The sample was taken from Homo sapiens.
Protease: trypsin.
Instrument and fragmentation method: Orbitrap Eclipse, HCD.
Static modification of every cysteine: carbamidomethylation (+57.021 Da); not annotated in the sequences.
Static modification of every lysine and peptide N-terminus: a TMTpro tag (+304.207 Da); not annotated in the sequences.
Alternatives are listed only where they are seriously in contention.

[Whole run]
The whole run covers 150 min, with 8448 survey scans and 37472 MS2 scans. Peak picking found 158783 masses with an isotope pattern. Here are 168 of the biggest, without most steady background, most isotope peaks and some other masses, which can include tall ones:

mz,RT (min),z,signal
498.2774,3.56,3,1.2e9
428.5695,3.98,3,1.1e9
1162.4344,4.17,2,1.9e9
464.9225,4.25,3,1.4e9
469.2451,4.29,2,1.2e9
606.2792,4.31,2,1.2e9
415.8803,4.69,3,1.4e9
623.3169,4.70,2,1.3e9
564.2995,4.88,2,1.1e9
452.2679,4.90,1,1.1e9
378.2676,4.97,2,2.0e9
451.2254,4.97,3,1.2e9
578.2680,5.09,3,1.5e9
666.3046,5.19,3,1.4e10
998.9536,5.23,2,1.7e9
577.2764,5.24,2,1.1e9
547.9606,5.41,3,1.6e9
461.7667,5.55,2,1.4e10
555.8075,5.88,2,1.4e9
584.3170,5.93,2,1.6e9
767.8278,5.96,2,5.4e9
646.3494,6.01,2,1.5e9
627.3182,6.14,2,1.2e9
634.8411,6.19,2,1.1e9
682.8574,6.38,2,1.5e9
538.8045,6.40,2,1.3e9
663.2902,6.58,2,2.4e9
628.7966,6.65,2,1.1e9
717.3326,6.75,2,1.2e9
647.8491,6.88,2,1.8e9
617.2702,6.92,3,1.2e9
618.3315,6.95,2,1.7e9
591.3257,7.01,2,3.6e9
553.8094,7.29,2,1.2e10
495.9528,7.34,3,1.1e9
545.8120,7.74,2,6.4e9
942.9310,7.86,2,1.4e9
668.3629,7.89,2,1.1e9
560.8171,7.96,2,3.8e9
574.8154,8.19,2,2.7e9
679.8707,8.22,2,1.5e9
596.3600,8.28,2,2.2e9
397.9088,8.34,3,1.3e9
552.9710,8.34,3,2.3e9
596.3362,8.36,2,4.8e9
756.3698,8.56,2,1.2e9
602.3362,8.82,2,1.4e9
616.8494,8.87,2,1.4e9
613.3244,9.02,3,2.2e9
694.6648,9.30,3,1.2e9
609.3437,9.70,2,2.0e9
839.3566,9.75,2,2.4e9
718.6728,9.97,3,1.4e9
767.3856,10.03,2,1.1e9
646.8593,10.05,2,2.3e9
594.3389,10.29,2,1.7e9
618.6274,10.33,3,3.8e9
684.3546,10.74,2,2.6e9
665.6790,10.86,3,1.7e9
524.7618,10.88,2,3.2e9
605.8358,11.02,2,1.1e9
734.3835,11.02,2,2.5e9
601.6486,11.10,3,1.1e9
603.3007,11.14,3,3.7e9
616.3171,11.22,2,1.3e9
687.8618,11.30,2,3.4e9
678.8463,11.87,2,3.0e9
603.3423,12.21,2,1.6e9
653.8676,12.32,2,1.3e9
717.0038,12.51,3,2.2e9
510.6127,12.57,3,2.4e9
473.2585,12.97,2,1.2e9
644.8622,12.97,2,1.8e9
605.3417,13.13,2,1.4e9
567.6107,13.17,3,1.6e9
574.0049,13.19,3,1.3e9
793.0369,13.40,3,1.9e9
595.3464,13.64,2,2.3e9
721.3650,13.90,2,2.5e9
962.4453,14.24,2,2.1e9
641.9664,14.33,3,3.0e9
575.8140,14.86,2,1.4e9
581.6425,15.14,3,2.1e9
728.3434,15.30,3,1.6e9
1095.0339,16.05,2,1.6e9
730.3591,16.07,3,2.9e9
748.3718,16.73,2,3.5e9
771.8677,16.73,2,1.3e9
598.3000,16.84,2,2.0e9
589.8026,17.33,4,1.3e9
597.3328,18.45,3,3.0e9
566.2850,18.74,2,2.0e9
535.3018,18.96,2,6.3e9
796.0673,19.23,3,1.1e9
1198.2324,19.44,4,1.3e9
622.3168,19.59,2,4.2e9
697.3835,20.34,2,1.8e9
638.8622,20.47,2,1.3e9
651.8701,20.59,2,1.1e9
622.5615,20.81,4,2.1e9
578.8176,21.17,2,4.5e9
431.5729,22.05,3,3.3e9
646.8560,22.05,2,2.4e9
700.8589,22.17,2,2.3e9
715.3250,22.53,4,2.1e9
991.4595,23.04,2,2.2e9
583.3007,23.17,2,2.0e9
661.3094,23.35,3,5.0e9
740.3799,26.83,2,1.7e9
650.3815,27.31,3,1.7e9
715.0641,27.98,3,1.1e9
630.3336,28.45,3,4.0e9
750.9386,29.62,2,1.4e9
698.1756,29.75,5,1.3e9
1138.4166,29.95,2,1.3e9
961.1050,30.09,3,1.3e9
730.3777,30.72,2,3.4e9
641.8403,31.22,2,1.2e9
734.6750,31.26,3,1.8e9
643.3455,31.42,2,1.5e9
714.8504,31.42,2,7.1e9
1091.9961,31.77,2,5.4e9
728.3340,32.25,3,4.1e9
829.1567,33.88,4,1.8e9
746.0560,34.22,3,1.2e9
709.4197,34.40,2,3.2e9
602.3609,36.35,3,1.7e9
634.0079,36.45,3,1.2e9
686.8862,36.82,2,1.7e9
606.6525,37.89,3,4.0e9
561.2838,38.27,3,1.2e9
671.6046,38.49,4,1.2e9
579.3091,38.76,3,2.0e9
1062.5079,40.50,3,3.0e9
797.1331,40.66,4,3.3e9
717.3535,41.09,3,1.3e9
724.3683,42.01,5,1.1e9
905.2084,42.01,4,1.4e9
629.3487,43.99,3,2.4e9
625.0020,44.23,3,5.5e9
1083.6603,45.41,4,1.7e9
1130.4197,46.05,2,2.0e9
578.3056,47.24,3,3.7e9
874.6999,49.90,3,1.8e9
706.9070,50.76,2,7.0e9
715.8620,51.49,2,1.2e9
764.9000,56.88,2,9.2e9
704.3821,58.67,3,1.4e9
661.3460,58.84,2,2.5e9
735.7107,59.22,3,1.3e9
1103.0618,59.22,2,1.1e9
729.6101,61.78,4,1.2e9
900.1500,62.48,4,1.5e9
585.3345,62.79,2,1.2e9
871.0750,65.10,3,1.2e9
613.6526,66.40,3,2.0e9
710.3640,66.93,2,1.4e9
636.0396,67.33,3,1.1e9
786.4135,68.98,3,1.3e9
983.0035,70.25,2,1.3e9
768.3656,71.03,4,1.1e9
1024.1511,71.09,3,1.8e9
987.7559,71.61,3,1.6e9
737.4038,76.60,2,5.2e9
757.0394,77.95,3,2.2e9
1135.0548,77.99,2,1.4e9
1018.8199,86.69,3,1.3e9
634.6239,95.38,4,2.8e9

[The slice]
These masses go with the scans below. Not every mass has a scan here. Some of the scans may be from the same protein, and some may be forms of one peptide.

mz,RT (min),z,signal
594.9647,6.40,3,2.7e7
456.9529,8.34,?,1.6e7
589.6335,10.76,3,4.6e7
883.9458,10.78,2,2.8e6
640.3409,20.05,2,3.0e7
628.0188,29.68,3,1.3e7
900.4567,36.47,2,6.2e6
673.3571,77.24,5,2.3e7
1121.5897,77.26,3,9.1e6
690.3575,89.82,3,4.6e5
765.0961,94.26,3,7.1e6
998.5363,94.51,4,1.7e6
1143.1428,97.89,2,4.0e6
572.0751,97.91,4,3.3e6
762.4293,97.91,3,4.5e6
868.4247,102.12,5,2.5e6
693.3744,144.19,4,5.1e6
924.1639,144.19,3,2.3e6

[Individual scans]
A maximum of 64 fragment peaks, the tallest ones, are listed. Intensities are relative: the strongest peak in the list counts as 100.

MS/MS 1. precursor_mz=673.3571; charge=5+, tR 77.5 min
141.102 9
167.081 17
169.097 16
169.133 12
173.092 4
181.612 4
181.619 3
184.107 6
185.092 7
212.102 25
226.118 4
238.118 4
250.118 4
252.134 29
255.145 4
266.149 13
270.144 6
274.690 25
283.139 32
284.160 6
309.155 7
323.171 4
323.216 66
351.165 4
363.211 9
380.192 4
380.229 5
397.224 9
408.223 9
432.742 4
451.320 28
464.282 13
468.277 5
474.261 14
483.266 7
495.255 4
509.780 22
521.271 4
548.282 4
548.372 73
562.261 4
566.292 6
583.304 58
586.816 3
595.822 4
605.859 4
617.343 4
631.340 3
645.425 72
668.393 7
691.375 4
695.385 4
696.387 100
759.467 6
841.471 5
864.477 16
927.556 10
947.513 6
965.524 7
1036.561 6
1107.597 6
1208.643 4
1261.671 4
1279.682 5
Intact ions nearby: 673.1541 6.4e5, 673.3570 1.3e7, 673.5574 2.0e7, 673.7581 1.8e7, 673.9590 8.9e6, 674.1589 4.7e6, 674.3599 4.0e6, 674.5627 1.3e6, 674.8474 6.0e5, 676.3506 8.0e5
Putative peptide: YDIPATAATATS[+79.9663]PTPNPVPSVPANPPK
Confidence: medium, 65%
Other contenders: YDIPATAATATSPT[+79.9663]PNPVPSVPANPPK - very low, 20%
The fragments leave the site open.
Protein: Host cell factor 1 (HCFC1, P51610)
Fragment assignments, assuming the first: {"b3": 696.387, "y2": 548.372, "y3": 645.425, "y3(2+)": 323.216, "b2": 583.304, "int. PAN": 283.139, "int. PAT-H2O": 252.134, "y1": 451.320, "y2(2+)": 274.690, "int. PN": 212.102, "int. PS-H2O": 167.081, "int. PA": 169.097, "b5": 864.477, "int. VPS-H2O": 266.149, "y6(2+)": 464.282, "y6": 927.556, "int. PNPV": 408.223, "int. PA-CO": 141.102, "int. PNP": 309.155, "a3": 668.393, "b6": 965.524, "int. PS": 185.092, "b7": 1036.561, "b8": 1107.597, "int. PAT": 270.144, "b6-H2O": 947.513, "int. PSVPAN": 566.292, "int. PN-CO": 184.107, "y4": 759.467, "int. VPS": 284.160, "b1": 468.277, "b10": 1279.682, "y9(2+)": 605.859, "b10-H2O": 1261.671, "int. AT": 173.092, "int. PANP": 380.192, "b9": 1208.643}

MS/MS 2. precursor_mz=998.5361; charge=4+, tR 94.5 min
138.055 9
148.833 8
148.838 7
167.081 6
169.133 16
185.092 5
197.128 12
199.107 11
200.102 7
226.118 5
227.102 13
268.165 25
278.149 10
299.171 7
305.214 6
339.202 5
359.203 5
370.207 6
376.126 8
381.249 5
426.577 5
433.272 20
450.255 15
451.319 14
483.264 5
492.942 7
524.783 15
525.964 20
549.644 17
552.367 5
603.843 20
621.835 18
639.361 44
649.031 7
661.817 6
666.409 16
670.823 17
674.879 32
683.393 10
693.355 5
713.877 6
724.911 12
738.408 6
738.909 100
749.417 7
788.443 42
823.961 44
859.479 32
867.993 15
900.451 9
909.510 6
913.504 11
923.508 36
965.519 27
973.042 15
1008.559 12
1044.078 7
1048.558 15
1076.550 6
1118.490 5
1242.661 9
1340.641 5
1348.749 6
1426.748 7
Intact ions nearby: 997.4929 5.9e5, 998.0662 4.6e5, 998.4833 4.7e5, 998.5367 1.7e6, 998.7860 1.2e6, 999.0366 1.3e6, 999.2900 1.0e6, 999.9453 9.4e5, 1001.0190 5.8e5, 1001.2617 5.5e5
Putative peptide: RPPEEPPVAAQVAAQVAAPVALPSPPT[+79.9663]PSDGGTK
Confidence: high, 98%
Protein: 1-phosphatidylinositol 4,5-bisphosphate phosphodiesterase delta-3 (PLCD3, Q8N3E9)
Fragment assignments: {"b11(2+)": 738.909, "b9(2+)": 639.361, "b13(2+)": 823.961, "b12(2+)": 788.443, "b15(2+)": 923.508, "b14(2+)": 859.479, "b10(2+)": 674.879, "y7": 965.519, "int. PVA": 268.165, "b8(2+)": 603.843, "y10-H3PO4(2+)": 621.835, "y10(2+)": 670.823, "y4": 666.409, "int. PV-CO": 169.133, "y8-H3PO4": 1048.558, "b16(2+)": 973.042, "y8-H3PO4(2+)": 524.783, "y1": 451.319, "int. PE": 227.102, "int. PV": 197.128, "b17(2+)": 1008.559, "int. PE-CO": 199.107, "b5": 913.504, "y10-H3PO4": 1242.661, "int. PPT[+79.9663]": 376.126, "b18(2+)": 1044.078, "int. AQ": 200.102, "y12-H3PO4": 1426.748, "int. AQV": 299.171, "y12-H3PO4(2+)": 713.877, "int. PS-H2O": 167.081, "y10-H2O(2+)": 661.817, "int. VAAQ": 370.207, "tag ion": 305.214, "b10": 1348.749, "int. PS": 185.092, "y7(2+)": 483.264, "y2": 552.367, "int. PVAL": 381.249, "y10": 1340.641, "int. PVAA": 339.202}

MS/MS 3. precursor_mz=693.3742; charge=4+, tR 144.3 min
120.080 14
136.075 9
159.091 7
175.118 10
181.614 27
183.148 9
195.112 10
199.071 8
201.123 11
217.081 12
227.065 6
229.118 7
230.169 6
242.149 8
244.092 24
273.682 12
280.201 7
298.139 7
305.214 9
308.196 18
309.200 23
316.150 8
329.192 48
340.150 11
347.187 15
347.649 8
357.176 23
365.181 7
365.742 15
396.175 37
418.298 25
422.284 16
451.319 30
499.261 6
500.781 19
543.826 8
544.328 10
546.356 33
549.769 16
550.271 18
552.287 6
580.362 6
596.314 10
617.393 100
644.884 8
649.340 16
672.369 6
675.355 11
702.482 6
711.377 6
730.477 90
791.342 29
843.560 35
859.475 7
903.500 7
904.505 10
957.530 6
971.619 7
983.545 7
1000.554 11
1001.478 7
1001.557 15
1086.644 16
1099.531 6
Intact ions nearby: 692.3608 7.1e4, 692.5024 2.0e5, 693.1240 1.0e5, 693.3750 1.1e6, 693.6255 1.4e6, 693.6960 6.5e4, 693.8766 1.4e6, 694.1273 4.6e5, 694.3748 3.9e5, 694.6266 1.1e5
Putative peptide: LQALLQDLSEVSAPPLPPTS[+79.9663]PGR
Confidence: fairly high, 85%
Other contenders: LQALLQDLSEVSAPPLPPT[+79.9663]SPGR - very low, 10%
The fragments leave the site open.
Protein: Hexosaminidase D (HEXD, Q8WVB3)
Fragment assignments, assuming the first: {"b3": 617.393, "b4": 730.477, "y3": 329.192, "y7(2+)": 396.175, "b5": 843.560, "b2": 546.356, "y7": 791.342, "b1": 418.298, "int. QD": 244.092, "int. LQD": 357.176, "y10-H3PO4(2+)": 500.781, "y10(2+) 13C": 550.271, "int. PPL": 308.196, "b7": 1086.644, "y10(2+)": 549.769, "y7-H3PO4(2+)": 347.187, "int. SE": 217.081, "y10-H3PO4": 1000.554, "int. LS": 201.123, "int. PP": 195.112, "y1": 175.118, "y6-H3PO4": 596.314, "tag ion": 305.214, "int. LQ": 242.149, "int. DLS": 316.150, "int. SE-H2O": 199.071, "y6(2+)": 347.649, "y9-H3PO4": 903.500, "y9": 1001.478, "int. DLS-H2O": 298.139, "b6": 971.619, "int. DL": 229.118, "y5-H3PO4": 499.261, "a4": 702.482}

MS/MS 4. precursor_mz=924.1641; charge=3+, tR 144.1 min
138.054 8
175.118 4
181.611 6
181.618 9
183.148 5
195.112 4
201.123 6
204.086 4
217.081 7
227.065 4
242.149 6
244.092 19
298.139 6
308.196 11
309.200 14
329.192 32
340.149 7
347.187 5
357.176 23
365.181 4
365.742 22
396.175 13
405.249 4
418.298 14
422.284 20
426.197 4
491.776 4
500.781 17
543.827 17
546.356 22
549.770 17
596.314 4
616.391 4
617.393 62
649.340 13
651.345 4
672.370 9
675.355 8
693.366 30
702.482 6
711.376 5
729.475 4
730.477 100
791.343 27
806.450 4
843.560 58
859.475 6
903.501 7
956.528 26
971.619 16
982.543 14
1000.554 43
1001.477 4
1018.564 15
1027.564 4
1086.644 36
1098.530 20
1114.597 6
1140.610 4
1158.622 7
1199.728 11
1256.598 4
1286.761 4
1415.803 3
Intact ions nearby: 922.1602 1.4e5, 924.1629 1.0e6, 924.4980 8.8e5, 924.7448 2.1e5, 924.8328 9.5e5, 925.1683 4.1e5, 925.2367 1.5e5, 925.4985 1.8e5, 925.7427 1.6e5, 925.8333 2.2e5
Same neutral mass as scan 3, in a different charge state and at about the same time. Recurring here: scan 3's b6, b7, y1, y3, y7, y7(2+), y9 and y10(2+).
Putative peptide: LQALLQDLSEVSAPPLPPTS[+79.9663]PGR
Confidence: fairly high, 90%
Other contenders: LQALLQDLSEVSAPPLPPT[+79.9663]SPGR - very low, 10%
The fragments leave the site open.
Protein: Hexosaminidase D (HEXD, Q8WVB3)
Fragment assignments, assuming the first: {"b4": 730.477, "b3": 617.393, "b5": 843.560, "y10-H3PO4": 1000.554, "b7": 1086.644, "y3": 329.192, "y7-H3PO4": 693.366, "y7": 791.343, "int. LQD": 357.176, "b2": 546.356, "y10": 1098.530, "int. QD": 244.092, "y10(2+)": 549.770, "y10-H3PO4(2+)": 500.781, "b6": 971.619, "b1": 418.298, "y7(2+)": 396.175, "int. PPL": 308.196, "b8": 1199.728, "y9-H3PO4": 903.501, "int. SE": 217.081, "y12-H3PO4": 1158.622, "int. LQ": 242.149, "a4": 702.482, "int. LS": 201.123, "y7-H3PO4(2+)": 347.187, "y6-H3PO4": 596.314, "y8-H3PO4": 806.450, "b9": 1286.761, "y9": 1001.477, "int. PP": 195.112, "y1": 175.118, "y12": 1256.598, "int. PPLP": 405.249, "b10": 1415.803}

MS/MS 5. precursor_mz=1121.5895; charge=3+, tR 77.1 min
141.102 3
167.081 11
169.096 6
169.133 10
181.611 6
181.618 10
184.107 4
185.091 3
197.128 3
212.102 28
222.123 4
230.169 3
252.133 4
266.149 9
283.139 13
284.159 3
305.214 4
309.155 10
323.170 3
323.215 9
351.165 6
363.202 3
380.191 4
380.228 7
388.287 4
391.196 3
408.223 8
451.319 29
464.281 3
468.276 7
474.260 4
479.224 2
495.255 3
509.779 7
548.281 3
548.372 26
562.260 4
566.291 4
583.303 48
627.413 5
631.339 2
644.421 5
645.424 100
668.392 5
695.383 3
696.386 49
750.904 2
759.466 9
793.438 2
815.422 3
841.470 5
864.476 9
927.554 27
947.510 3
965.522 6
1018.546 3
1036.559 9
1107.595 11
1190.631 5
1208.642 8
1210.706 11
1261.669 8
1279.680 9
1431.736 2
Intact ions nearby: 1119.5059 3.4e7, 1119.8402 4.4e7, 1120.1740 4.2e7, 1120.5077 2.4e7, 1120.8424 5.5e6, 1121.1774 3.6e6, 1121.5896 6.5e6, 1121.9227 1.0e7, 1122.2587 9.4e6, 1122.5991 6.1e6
Putative peptide: YDIPATAATATS[+79.9663]PTPNPVPSVPANPPK
Confidence: medium, 75%
Other contenders: YDIPATAATATSPT[+79.9663]PNPVPSVPANPPK - very low, 20%; YDIPATAATAT[+79.9663]SPTPNPVPSVPANPPK - very low, 5%
The fragments leave the site open.
Protein: Host cell factor 1 (HCFC1, P51610)
Fragment assignments, assuming the first: {"y3": 645.424, "b3": 696.386, "b2": 583.303, "y1": 451.319, "int. PN": 212.102, "y6": 927.554, "y2": 548.372, "int. PAN": 283.139, "b8": 1107.595, "y9": 1210.706, "int. PS-H2O": 167.081, "int. PNP": 309.155, "int. PV-CO": 169.133, "b5": 864.476, "b10": 1279.680, "y3(2+)": 323.215, "b7": 1036.559, "y4": 759.466, "int. VPS-H2O": 266.149, "b9": 1208.642, "int. PNPV": 408.223, "b10-H2O": 1261.669, "b1": 468.276, "b6": 965.522, "int. PA": 169.096, "b9-H2O": 1190.631, "y3-H2O": 627.413, "a3": 668.392, "int. PANP": 380.191, "tag ion": 305.214, "int. PN-CO": 184.107, "int. PSVPAN": 566.291, "y6(2+)": 464.281, "int. PA-CO": 141.102, "b7-H2O": 1018.546, "int. PV": 197.128, "b6-H2O": 947.510, "int. PS": 185.091, "int. VPS": 284.159, "b4": 793.438}

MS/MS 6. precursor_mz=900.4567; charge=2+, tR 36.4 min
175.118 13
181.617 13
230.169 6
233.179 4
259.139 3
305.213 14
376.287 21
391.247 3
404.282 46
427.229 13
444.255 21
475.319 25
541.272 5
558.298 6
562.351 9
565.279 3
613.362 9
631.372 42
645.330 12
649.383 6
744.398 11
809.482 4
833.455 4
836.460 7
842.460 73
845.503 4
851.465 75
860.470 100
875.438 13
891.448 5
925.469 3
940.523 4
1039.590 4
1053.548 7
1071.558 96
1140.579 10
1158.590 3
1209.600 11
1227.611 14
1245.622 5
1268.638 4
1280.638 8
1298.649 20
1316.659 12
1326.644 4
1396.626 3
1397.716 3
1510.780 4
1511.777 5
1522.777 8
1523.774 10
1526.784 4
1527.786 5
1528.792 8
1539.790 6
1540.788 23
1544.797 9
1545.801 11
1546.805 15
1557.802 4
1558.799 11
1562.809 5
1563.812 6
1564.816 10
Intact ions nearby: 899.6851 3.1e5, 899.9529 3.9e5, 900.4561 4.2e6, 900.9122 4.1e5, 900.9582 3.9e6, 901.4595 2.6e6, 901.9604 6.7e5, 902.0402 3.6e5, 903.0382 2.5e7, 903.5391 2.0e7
Putative peptide: VASS[+79.9663]PVMVSNPATR
Confidence: high, 99%
Protein: Host cell factor 1 (HCFC1, P51610)
Fragment assignments: {"y10": 1071.558, "prec-H3PO4(2+)": 851.465, "b1": 404.282, "b4-H3PO4": 631.372, "b2": 475.319, "a1": 376.287, "y4": 444.255, "y13-H3PO4": 1298.649, "y12-H3PO4": 1227.611, "tag ion": 305.213, "y4-NH3": 427.229, "y8": 875.438, "y1": 175.118, "y6": 645.330, "y7": 744.398, "y11-H3PO4": 1140.579, "b3": 562.351, "y10-H2O": 1053.548, "y5": 558.298, "y5-NH3": 541.272, "prec-H2O(2+)": 891.448, "y2-NH3": 259.139, "y13": 1396.626, "b6": 925.469}

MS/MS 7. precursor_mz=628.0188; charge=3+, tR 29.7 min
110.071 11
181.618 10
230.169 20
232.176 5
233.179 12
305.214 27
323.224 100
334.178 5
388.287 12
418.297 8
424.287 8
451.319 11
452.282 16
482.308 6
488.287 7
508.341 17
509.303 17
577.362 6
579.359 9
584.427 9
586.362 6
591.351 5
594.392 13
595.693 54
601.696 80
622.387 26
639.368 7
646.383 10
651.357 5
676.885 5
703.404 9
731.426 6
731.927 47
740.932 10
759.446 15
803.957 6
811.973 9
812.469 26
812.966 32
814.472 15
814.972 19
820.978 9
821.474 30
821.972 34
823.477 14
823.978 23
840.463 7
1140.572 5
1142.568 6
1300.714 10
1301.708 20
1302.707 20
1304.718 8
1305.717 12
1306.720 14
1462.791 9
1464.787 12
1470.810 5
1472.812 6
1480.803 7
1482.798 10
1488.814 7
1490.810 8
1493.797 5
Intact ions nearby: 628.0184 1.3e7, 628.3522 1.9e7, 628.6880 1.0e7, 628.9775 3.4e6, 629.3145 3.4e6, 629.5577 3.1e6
Putative peptide: unknown

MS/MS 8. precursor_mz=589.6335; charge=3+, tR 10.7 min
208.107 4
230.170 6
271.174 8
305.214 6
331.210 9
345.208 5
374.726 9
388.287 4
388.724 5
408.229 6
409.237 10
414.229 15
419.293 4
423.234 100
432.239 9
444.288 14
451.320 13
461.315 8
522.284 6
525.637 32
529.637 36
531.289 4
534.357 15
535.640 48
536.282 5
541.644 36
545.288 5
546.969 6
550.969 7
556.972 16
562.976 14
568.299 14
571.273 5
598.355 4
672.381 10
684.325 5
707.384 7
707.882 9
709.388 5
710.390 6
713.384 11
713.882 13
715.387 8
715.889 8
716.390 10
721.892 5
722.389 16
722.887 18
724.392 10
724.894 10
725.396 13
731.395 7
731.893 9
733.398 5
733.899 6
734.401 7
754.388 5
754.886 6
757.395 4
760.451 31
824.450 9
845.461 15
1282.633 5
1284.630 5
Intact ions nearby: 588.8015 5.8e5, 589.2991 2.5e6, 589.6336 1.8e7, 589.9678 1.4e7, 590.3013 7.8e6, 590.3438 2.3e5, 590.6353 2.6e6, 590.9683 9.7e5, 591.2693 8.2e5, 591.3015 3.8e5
Putative peptide: RPMSS[+79.9663]PEM[+15.9949]K
Confidence: fairly high, 95%
Protein: Host cell factor 1 (HCFC1, P51610)
Fragment assignments: {"b5-H3PO4(2+)": 423.234, "y4-CH4SO": 760.451, "prec-H3PO4(3+)": 556.972, "b5-H3PO4": 845.461, "y2-CH4SO": 534.357, "prec-CH4SO(3+)": 568.299, "y1": 451.320, "b3-NH3": 672.381, "y4": 824.450, "b2-NH3(2+)": 271.174, "b1": 461.315, "tag ion": 305.214, "b7-H3PO4(2+)": 536.282, "y3-H2O": 709.388, "b4(2+)": 388.724, "b3(2+)": 345.208, "y2": 598.355}

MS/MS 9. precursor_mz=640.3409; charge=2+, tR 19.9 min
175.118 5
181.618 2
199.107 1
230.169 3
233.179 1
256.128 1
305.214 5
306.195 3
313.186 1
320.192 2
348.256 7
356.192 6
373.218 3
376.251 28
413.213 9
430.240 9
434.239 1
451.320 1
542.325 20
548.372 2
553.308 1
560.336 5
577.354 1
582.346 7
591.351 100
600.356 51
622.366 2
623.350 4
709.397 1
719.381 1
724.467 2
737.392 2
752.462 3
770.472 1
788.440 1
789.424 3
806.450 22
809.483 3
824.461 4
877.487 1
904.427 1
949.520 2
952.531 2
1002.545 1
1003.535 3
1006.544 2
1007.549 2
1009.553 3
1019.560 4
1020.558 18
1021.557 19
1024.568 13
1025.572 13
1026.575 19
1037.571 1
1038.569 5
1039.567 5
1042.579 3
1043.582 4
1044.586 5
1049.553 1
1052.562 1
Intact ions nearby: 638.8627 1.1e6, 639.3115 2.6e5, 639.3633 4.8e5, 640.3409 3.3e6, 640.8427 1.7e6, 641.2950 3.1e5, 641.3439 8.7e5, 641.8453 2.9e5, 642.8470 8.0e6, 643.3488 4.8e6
Putative peptide: APS[+79.9663]PLGPTR
Confidence: high, 99%
Protein: Fanconi anemia core complex-associated protein 100 (FAAP100, Q0VG06)
Fragment assignments: {"prec-H3PO4(2+)": 591.351, "b1": 376.251, "y8-H3PO4": 806.450, "b3-H3PO4": 542.325, "y4": 430.240, "y4-NH3": 413.213, "a1": 348.256, "y3-NH3": 356.192, "y1": 175.118, "tag ion": 305.214, "y6-NH3": 623.350, "b6-H3PO4": 809.483, "y3": 373.218, "b5-H3PO4": 752.462, "y6-H2O": 622.366, "int. GPT": 256.128, "y8": 904.427, "int. PT": 199.107, "y7-H3PO4": 709.397}

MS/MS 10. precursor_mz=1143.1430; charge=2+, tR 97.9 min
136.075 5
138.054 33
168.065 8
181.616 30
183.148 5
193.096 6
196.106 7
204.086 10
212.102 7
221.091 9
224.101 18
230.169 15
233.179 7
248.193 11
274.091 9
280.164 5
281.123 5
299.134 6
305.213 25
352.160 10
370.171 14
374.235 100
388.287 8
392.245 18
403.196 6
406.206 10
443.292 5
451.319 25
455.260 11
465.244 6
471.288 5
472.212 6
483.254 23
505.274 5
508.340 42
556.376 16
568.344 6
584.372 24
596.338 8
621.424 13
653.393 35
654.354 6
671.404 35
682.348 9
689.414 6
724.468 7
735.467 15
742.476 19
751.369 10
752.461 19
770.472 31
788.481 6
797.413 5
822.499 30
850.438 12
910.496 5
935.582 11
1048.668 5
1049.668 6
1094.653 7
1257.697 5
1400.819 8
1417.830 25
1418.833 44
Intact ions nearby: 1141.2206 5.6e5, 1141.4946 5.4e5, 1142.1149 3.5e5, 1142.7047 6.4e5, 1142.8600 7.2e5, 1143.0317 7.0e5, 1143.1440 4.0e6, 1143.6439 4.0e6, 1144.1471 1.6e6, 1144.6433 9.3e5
Putative peptide: S[+79.9663]PISVPGGSALISNLGK
Confidence: high, 99%
Protein: Host cell factor 1 (HCFC1, P51610)
Fragment assignments: {"y2": 508.340, "b4-H3PO4": 671.404, "b5-H3PO4": 770.472, "y5": 822.499, "y1": 451.319, "tag ion": 305.213, "y12": 1417.830, "b3-H3PO4": 584.372, "int. PGGSAL": 483.254, "y4": 735.467, "int. PGGSA": 370.171, "y3": 621.424, "b5-H2O": 850.438, "y6": 935.582, "b4-H2O": 751.369, "b3": 682.348, "int. PGG": 212.102, "a3": 654.354, "int. PGGS": 299.134, "b1": 472.212, "y7 13C": 1049.668, "y7": 1048.668, "b2-H3PO4": 471.288}

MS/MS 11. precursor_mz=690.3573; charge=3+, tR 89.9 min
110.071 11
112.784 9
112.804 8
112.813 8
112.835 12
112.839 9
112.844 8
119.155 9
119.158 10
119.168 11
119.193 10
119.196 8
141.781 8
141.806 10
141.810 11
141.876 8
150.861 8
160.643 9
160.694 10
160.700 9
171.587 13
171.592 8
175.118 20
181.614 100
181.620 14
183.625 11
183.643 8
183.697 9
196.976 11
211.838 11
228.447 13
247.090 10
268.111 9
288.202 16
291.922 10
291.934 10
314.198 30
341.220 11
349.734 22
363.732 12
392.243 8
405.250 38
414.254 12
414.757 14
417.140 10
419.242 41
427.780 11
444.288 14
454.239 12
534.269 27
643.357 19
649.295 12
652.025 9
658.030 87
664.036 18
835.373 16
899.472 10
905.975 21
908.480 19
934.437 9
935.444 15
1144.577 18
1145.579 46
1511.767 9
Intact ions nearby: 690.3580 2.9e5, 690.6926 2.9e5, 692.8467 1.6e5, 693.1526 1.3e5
Putative peptide: RPS[+79.9663]VTPLVWDDMLR
Confidence: high, 98%
Protein: Hexosaminidase D (HEXD, Q8WVB3)
Fragment assignments: {"y3": 419.242, "b3-H3PO4(2+)": 314.198, "y4": 534.269, "y1": 175.118, "y9": 1144.577, "y2": 288.202, "y6": 835.373, "b4-H3PO4(2+)": 363.732, "y5": 649.295, "b5-H2O(2+)": 454.239, "b5-H3PO4(2+)": 414.254, "int. WDD": 417.140, "y7": 934.437}

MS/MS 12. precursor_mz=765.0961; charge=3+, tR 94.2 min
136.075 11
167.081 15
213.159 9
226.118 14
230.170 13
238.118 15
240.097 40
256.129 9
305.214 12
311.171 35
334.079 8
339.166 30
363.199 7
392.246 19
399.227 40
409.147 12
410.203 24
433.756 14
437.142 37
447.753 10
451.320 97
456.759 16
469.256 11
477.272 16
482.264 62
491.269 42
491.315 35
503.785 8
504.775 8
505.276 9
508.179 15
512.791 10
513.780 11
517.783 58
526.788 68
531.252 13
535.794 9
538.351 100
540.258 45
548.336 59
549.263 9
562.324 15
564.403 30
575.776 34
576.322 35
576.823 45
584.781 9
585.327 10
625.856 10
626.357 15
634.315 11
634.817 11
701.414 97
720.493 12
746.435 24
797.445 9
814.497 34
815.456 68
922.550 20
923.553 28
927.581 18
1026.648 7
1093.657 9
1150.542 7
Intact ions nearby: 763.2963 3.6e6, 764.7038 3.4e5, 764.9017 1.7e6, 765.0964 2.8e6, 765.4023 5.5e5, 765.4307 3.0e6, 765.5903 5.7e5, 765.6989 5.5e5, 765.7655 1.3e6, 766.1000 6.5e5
Putative peptide: not identified

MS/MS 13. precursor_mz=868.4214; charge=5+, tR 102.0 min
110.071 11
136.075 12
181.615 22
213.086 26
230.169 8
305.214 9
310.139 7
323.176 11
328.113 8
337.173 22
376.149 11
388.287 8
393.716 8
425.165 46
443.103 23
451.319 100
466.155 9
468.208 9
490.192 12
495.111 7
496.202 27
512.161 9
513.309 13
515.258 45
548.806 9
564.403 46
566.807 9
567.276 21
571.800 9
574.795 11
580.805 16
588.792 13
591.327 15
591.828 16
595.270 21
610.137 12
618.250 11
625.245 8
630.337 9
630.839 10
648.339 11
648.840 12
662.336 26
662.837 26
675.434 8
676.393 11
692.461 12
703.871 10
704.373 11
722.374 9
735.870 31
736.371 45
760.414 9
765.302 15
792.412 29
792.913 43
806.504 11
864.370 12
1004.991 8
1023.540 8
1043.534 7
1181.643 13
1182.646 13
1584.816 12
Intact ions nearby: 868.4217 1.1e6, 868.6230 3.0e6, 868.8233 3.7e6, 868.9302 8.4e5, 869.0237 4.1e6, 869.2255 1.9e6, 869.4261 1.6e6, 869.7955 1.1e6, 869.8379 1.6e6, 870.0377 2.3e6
Putative peptide: GTNVM[+15.9949]VTHYFLPPDDAVPS[+79.9663]DDDLGTVPDYNQLK
Confidence: medium, 65%
Other contenders: GTNVM[+15.9949]VTHYFLPPDDAVPSDDDLGT[+79.9663]VPDYNQLK - very low, 25%
The fragments leave the site open.
Protein: Host cell factor 1 (HCFC1, P51610)
Fragment assignments, assuming the first: {"y1": 451.319, "int. PPDD": 425.165, "y2": 564.403, "b10(2+) 13C": 736.371, "b11(2+) 13C": 792.913, "b10(2+)": 735.870, "b11(2+)": 792.412, "int. PPDDA": 496.202, "b9(2+) 13C": 662.837, "b9(2+)": 662.336, "int. PPDDAV": 595.270, "b8(2+)": 580.805, "y7(2+) 13C": 591.828, "y7(2+)": 591.327, "y7": 1181.643, "y7 13C": 1182.646, "Imm-Y": 136.075, "int. PS[+79.9663]DDD": 610.137, "int. PDYN": 490.192, "y3": 692.461, "int. PDYNQ": 618.250, "int. PDY": 376.149, "y4": 806.504, "Imm-H": 110.071, "b4": 676.393, "b8-H2O(2+)": 571.800, "tag ion": 305.214, "int. PDD": 328.113, "y3-NH3": 675.434, "b7": 1023.540, "int. PPD": 310.139, "int. PS[+79.9663]DD": 495.111}

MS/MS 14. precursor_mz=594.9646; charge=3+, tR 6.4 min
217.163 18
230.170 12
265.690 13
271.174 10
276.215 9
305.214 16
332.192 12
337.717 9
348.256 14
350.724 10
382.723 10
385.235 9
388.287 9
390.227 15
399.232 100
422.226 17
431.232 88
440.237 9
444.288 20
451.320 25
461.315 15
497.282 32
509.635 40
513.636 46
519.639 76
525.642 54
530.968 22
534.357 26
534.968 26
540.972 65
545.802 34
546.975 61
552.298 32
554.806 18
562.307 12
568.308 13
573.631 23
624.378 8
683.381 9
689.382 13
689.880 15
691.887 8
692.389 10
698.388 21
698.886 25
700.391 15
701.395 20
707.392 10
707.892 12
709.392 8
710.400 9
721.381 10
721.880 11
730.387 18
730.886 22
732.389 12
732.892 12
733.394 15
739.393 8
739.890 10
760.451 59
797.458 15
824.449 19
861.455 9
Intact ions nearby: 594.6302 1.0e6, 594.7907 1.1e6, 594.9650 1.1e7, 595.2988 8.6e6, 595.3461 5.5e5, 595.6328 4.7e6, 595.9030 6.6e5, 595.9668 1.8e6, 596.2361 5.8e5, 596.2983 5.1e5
Compared with scan 8, the neutral mass is about 15.99 Da heavier. Shared peaks include scan 8's b1, y1 and y4.
Putative peptide: RPM[+15.9949]SS[+79.9663]PEM[+15.9949]K
Confidence: medium, 75%
Other contenders: RPM[+15.9949]S[+79.9663]SPEM[+15.9949]K - very low, 15%
The fragments leave the site open.
Protein: Host cell factor 1 (HCFC1, P51610)
Fragment assignments, assuming the first: {"b5-H3PO4(2+)": 431.232, "y4-CH4SO": 760.451, "y2-CH4SO": 534.357, "y1": 451.320, "prec-CH4SO(3+)": 573.631, "y4": 824.449, "tag ion": 305.214, "b1": 461.315, "prec-H3PO4(3+)": 562.307, "b2-NH3(2+)": 271.174, "b5-H3PO4": 861.455, "y3-H2O": 709.392}

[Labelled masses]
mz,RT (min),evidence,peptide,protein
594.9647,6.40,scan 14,RPM[+15.9949]SS[+79.9663]PEM[+15.9949]K (site uncertain),HCFC1
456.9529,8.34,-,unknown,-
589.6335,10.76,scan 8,RPMSS[+79.9663]PEM[+15.9949]K,HCFC1
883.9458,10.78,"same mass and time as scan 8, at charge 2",RPMSS[+79.9663]PEM[+15.9949]K,HCFC1
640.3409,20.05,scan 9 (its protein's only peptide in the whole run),APS[+79.9663]PLGPTR,FAAP100 (rests on one peptide)
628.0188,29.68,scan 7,unknown,-
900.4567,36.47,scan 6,VASS[+79.9663]PVMVSNPATR,HCFC1
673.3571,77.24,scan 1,YDIPATAATATS[+79.9663]PTPNPVPSVPANPPK (site uncertain),HCFC1
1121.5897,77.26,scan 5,YDIPATAATATS[+79.9663]PTPNPVPSVPANPPK (site uncertain),HCFC1
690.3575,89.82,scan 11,RPS[+79.9663]VTPLVWDDMLR,HEXD
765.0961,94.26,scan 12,unknown,-
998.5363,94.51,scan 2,RPPEEPPVAAQVAAQVAAPVALPSPPT[+79.9663]PSDGGTK,PLCD3
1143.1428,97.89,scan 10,S[+79.9663]PISVPGGSALISNLGK,HCFC1
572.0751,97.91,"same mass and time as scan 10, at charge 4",S[+79.9663]PISVPGGSALISNLGK,HCFC1
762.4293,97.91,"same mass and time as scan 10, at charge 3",S[+79.9663]PISVPGGSALISNLGK,HCFC1
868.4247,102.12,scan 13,GTNVM[+15.9949]VTHYFLPPDDAVPS[+79.9663]DDDLGTVPDYNQLK (site uncertain),HCFC1
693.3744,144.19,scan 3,LQALLQDLSEVSAPPLPPTS[+79.9663]PGR (site uncertain),HEXD
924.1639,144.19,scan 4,LQALLQDLSEVSAPPLPPTS[+79.9663]PGR (site uncertain),HEXD

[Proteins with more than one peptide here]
- Scans 1, 5, 6, 8, 10, 13 and 14: 5 peptides of Host cell factor 1 (HCFC1, P51610). These scans cover residues 400-426, 595-608, 666-682, 1820-1852 and 2016-2024 of its 2035 residues.
- Scans 3, 4 and 11: 2 peptides of Hexosaminidase D (HEXD, Q8WVB3). These scans cover residues 189-202 and 458-480 of its 486 residues.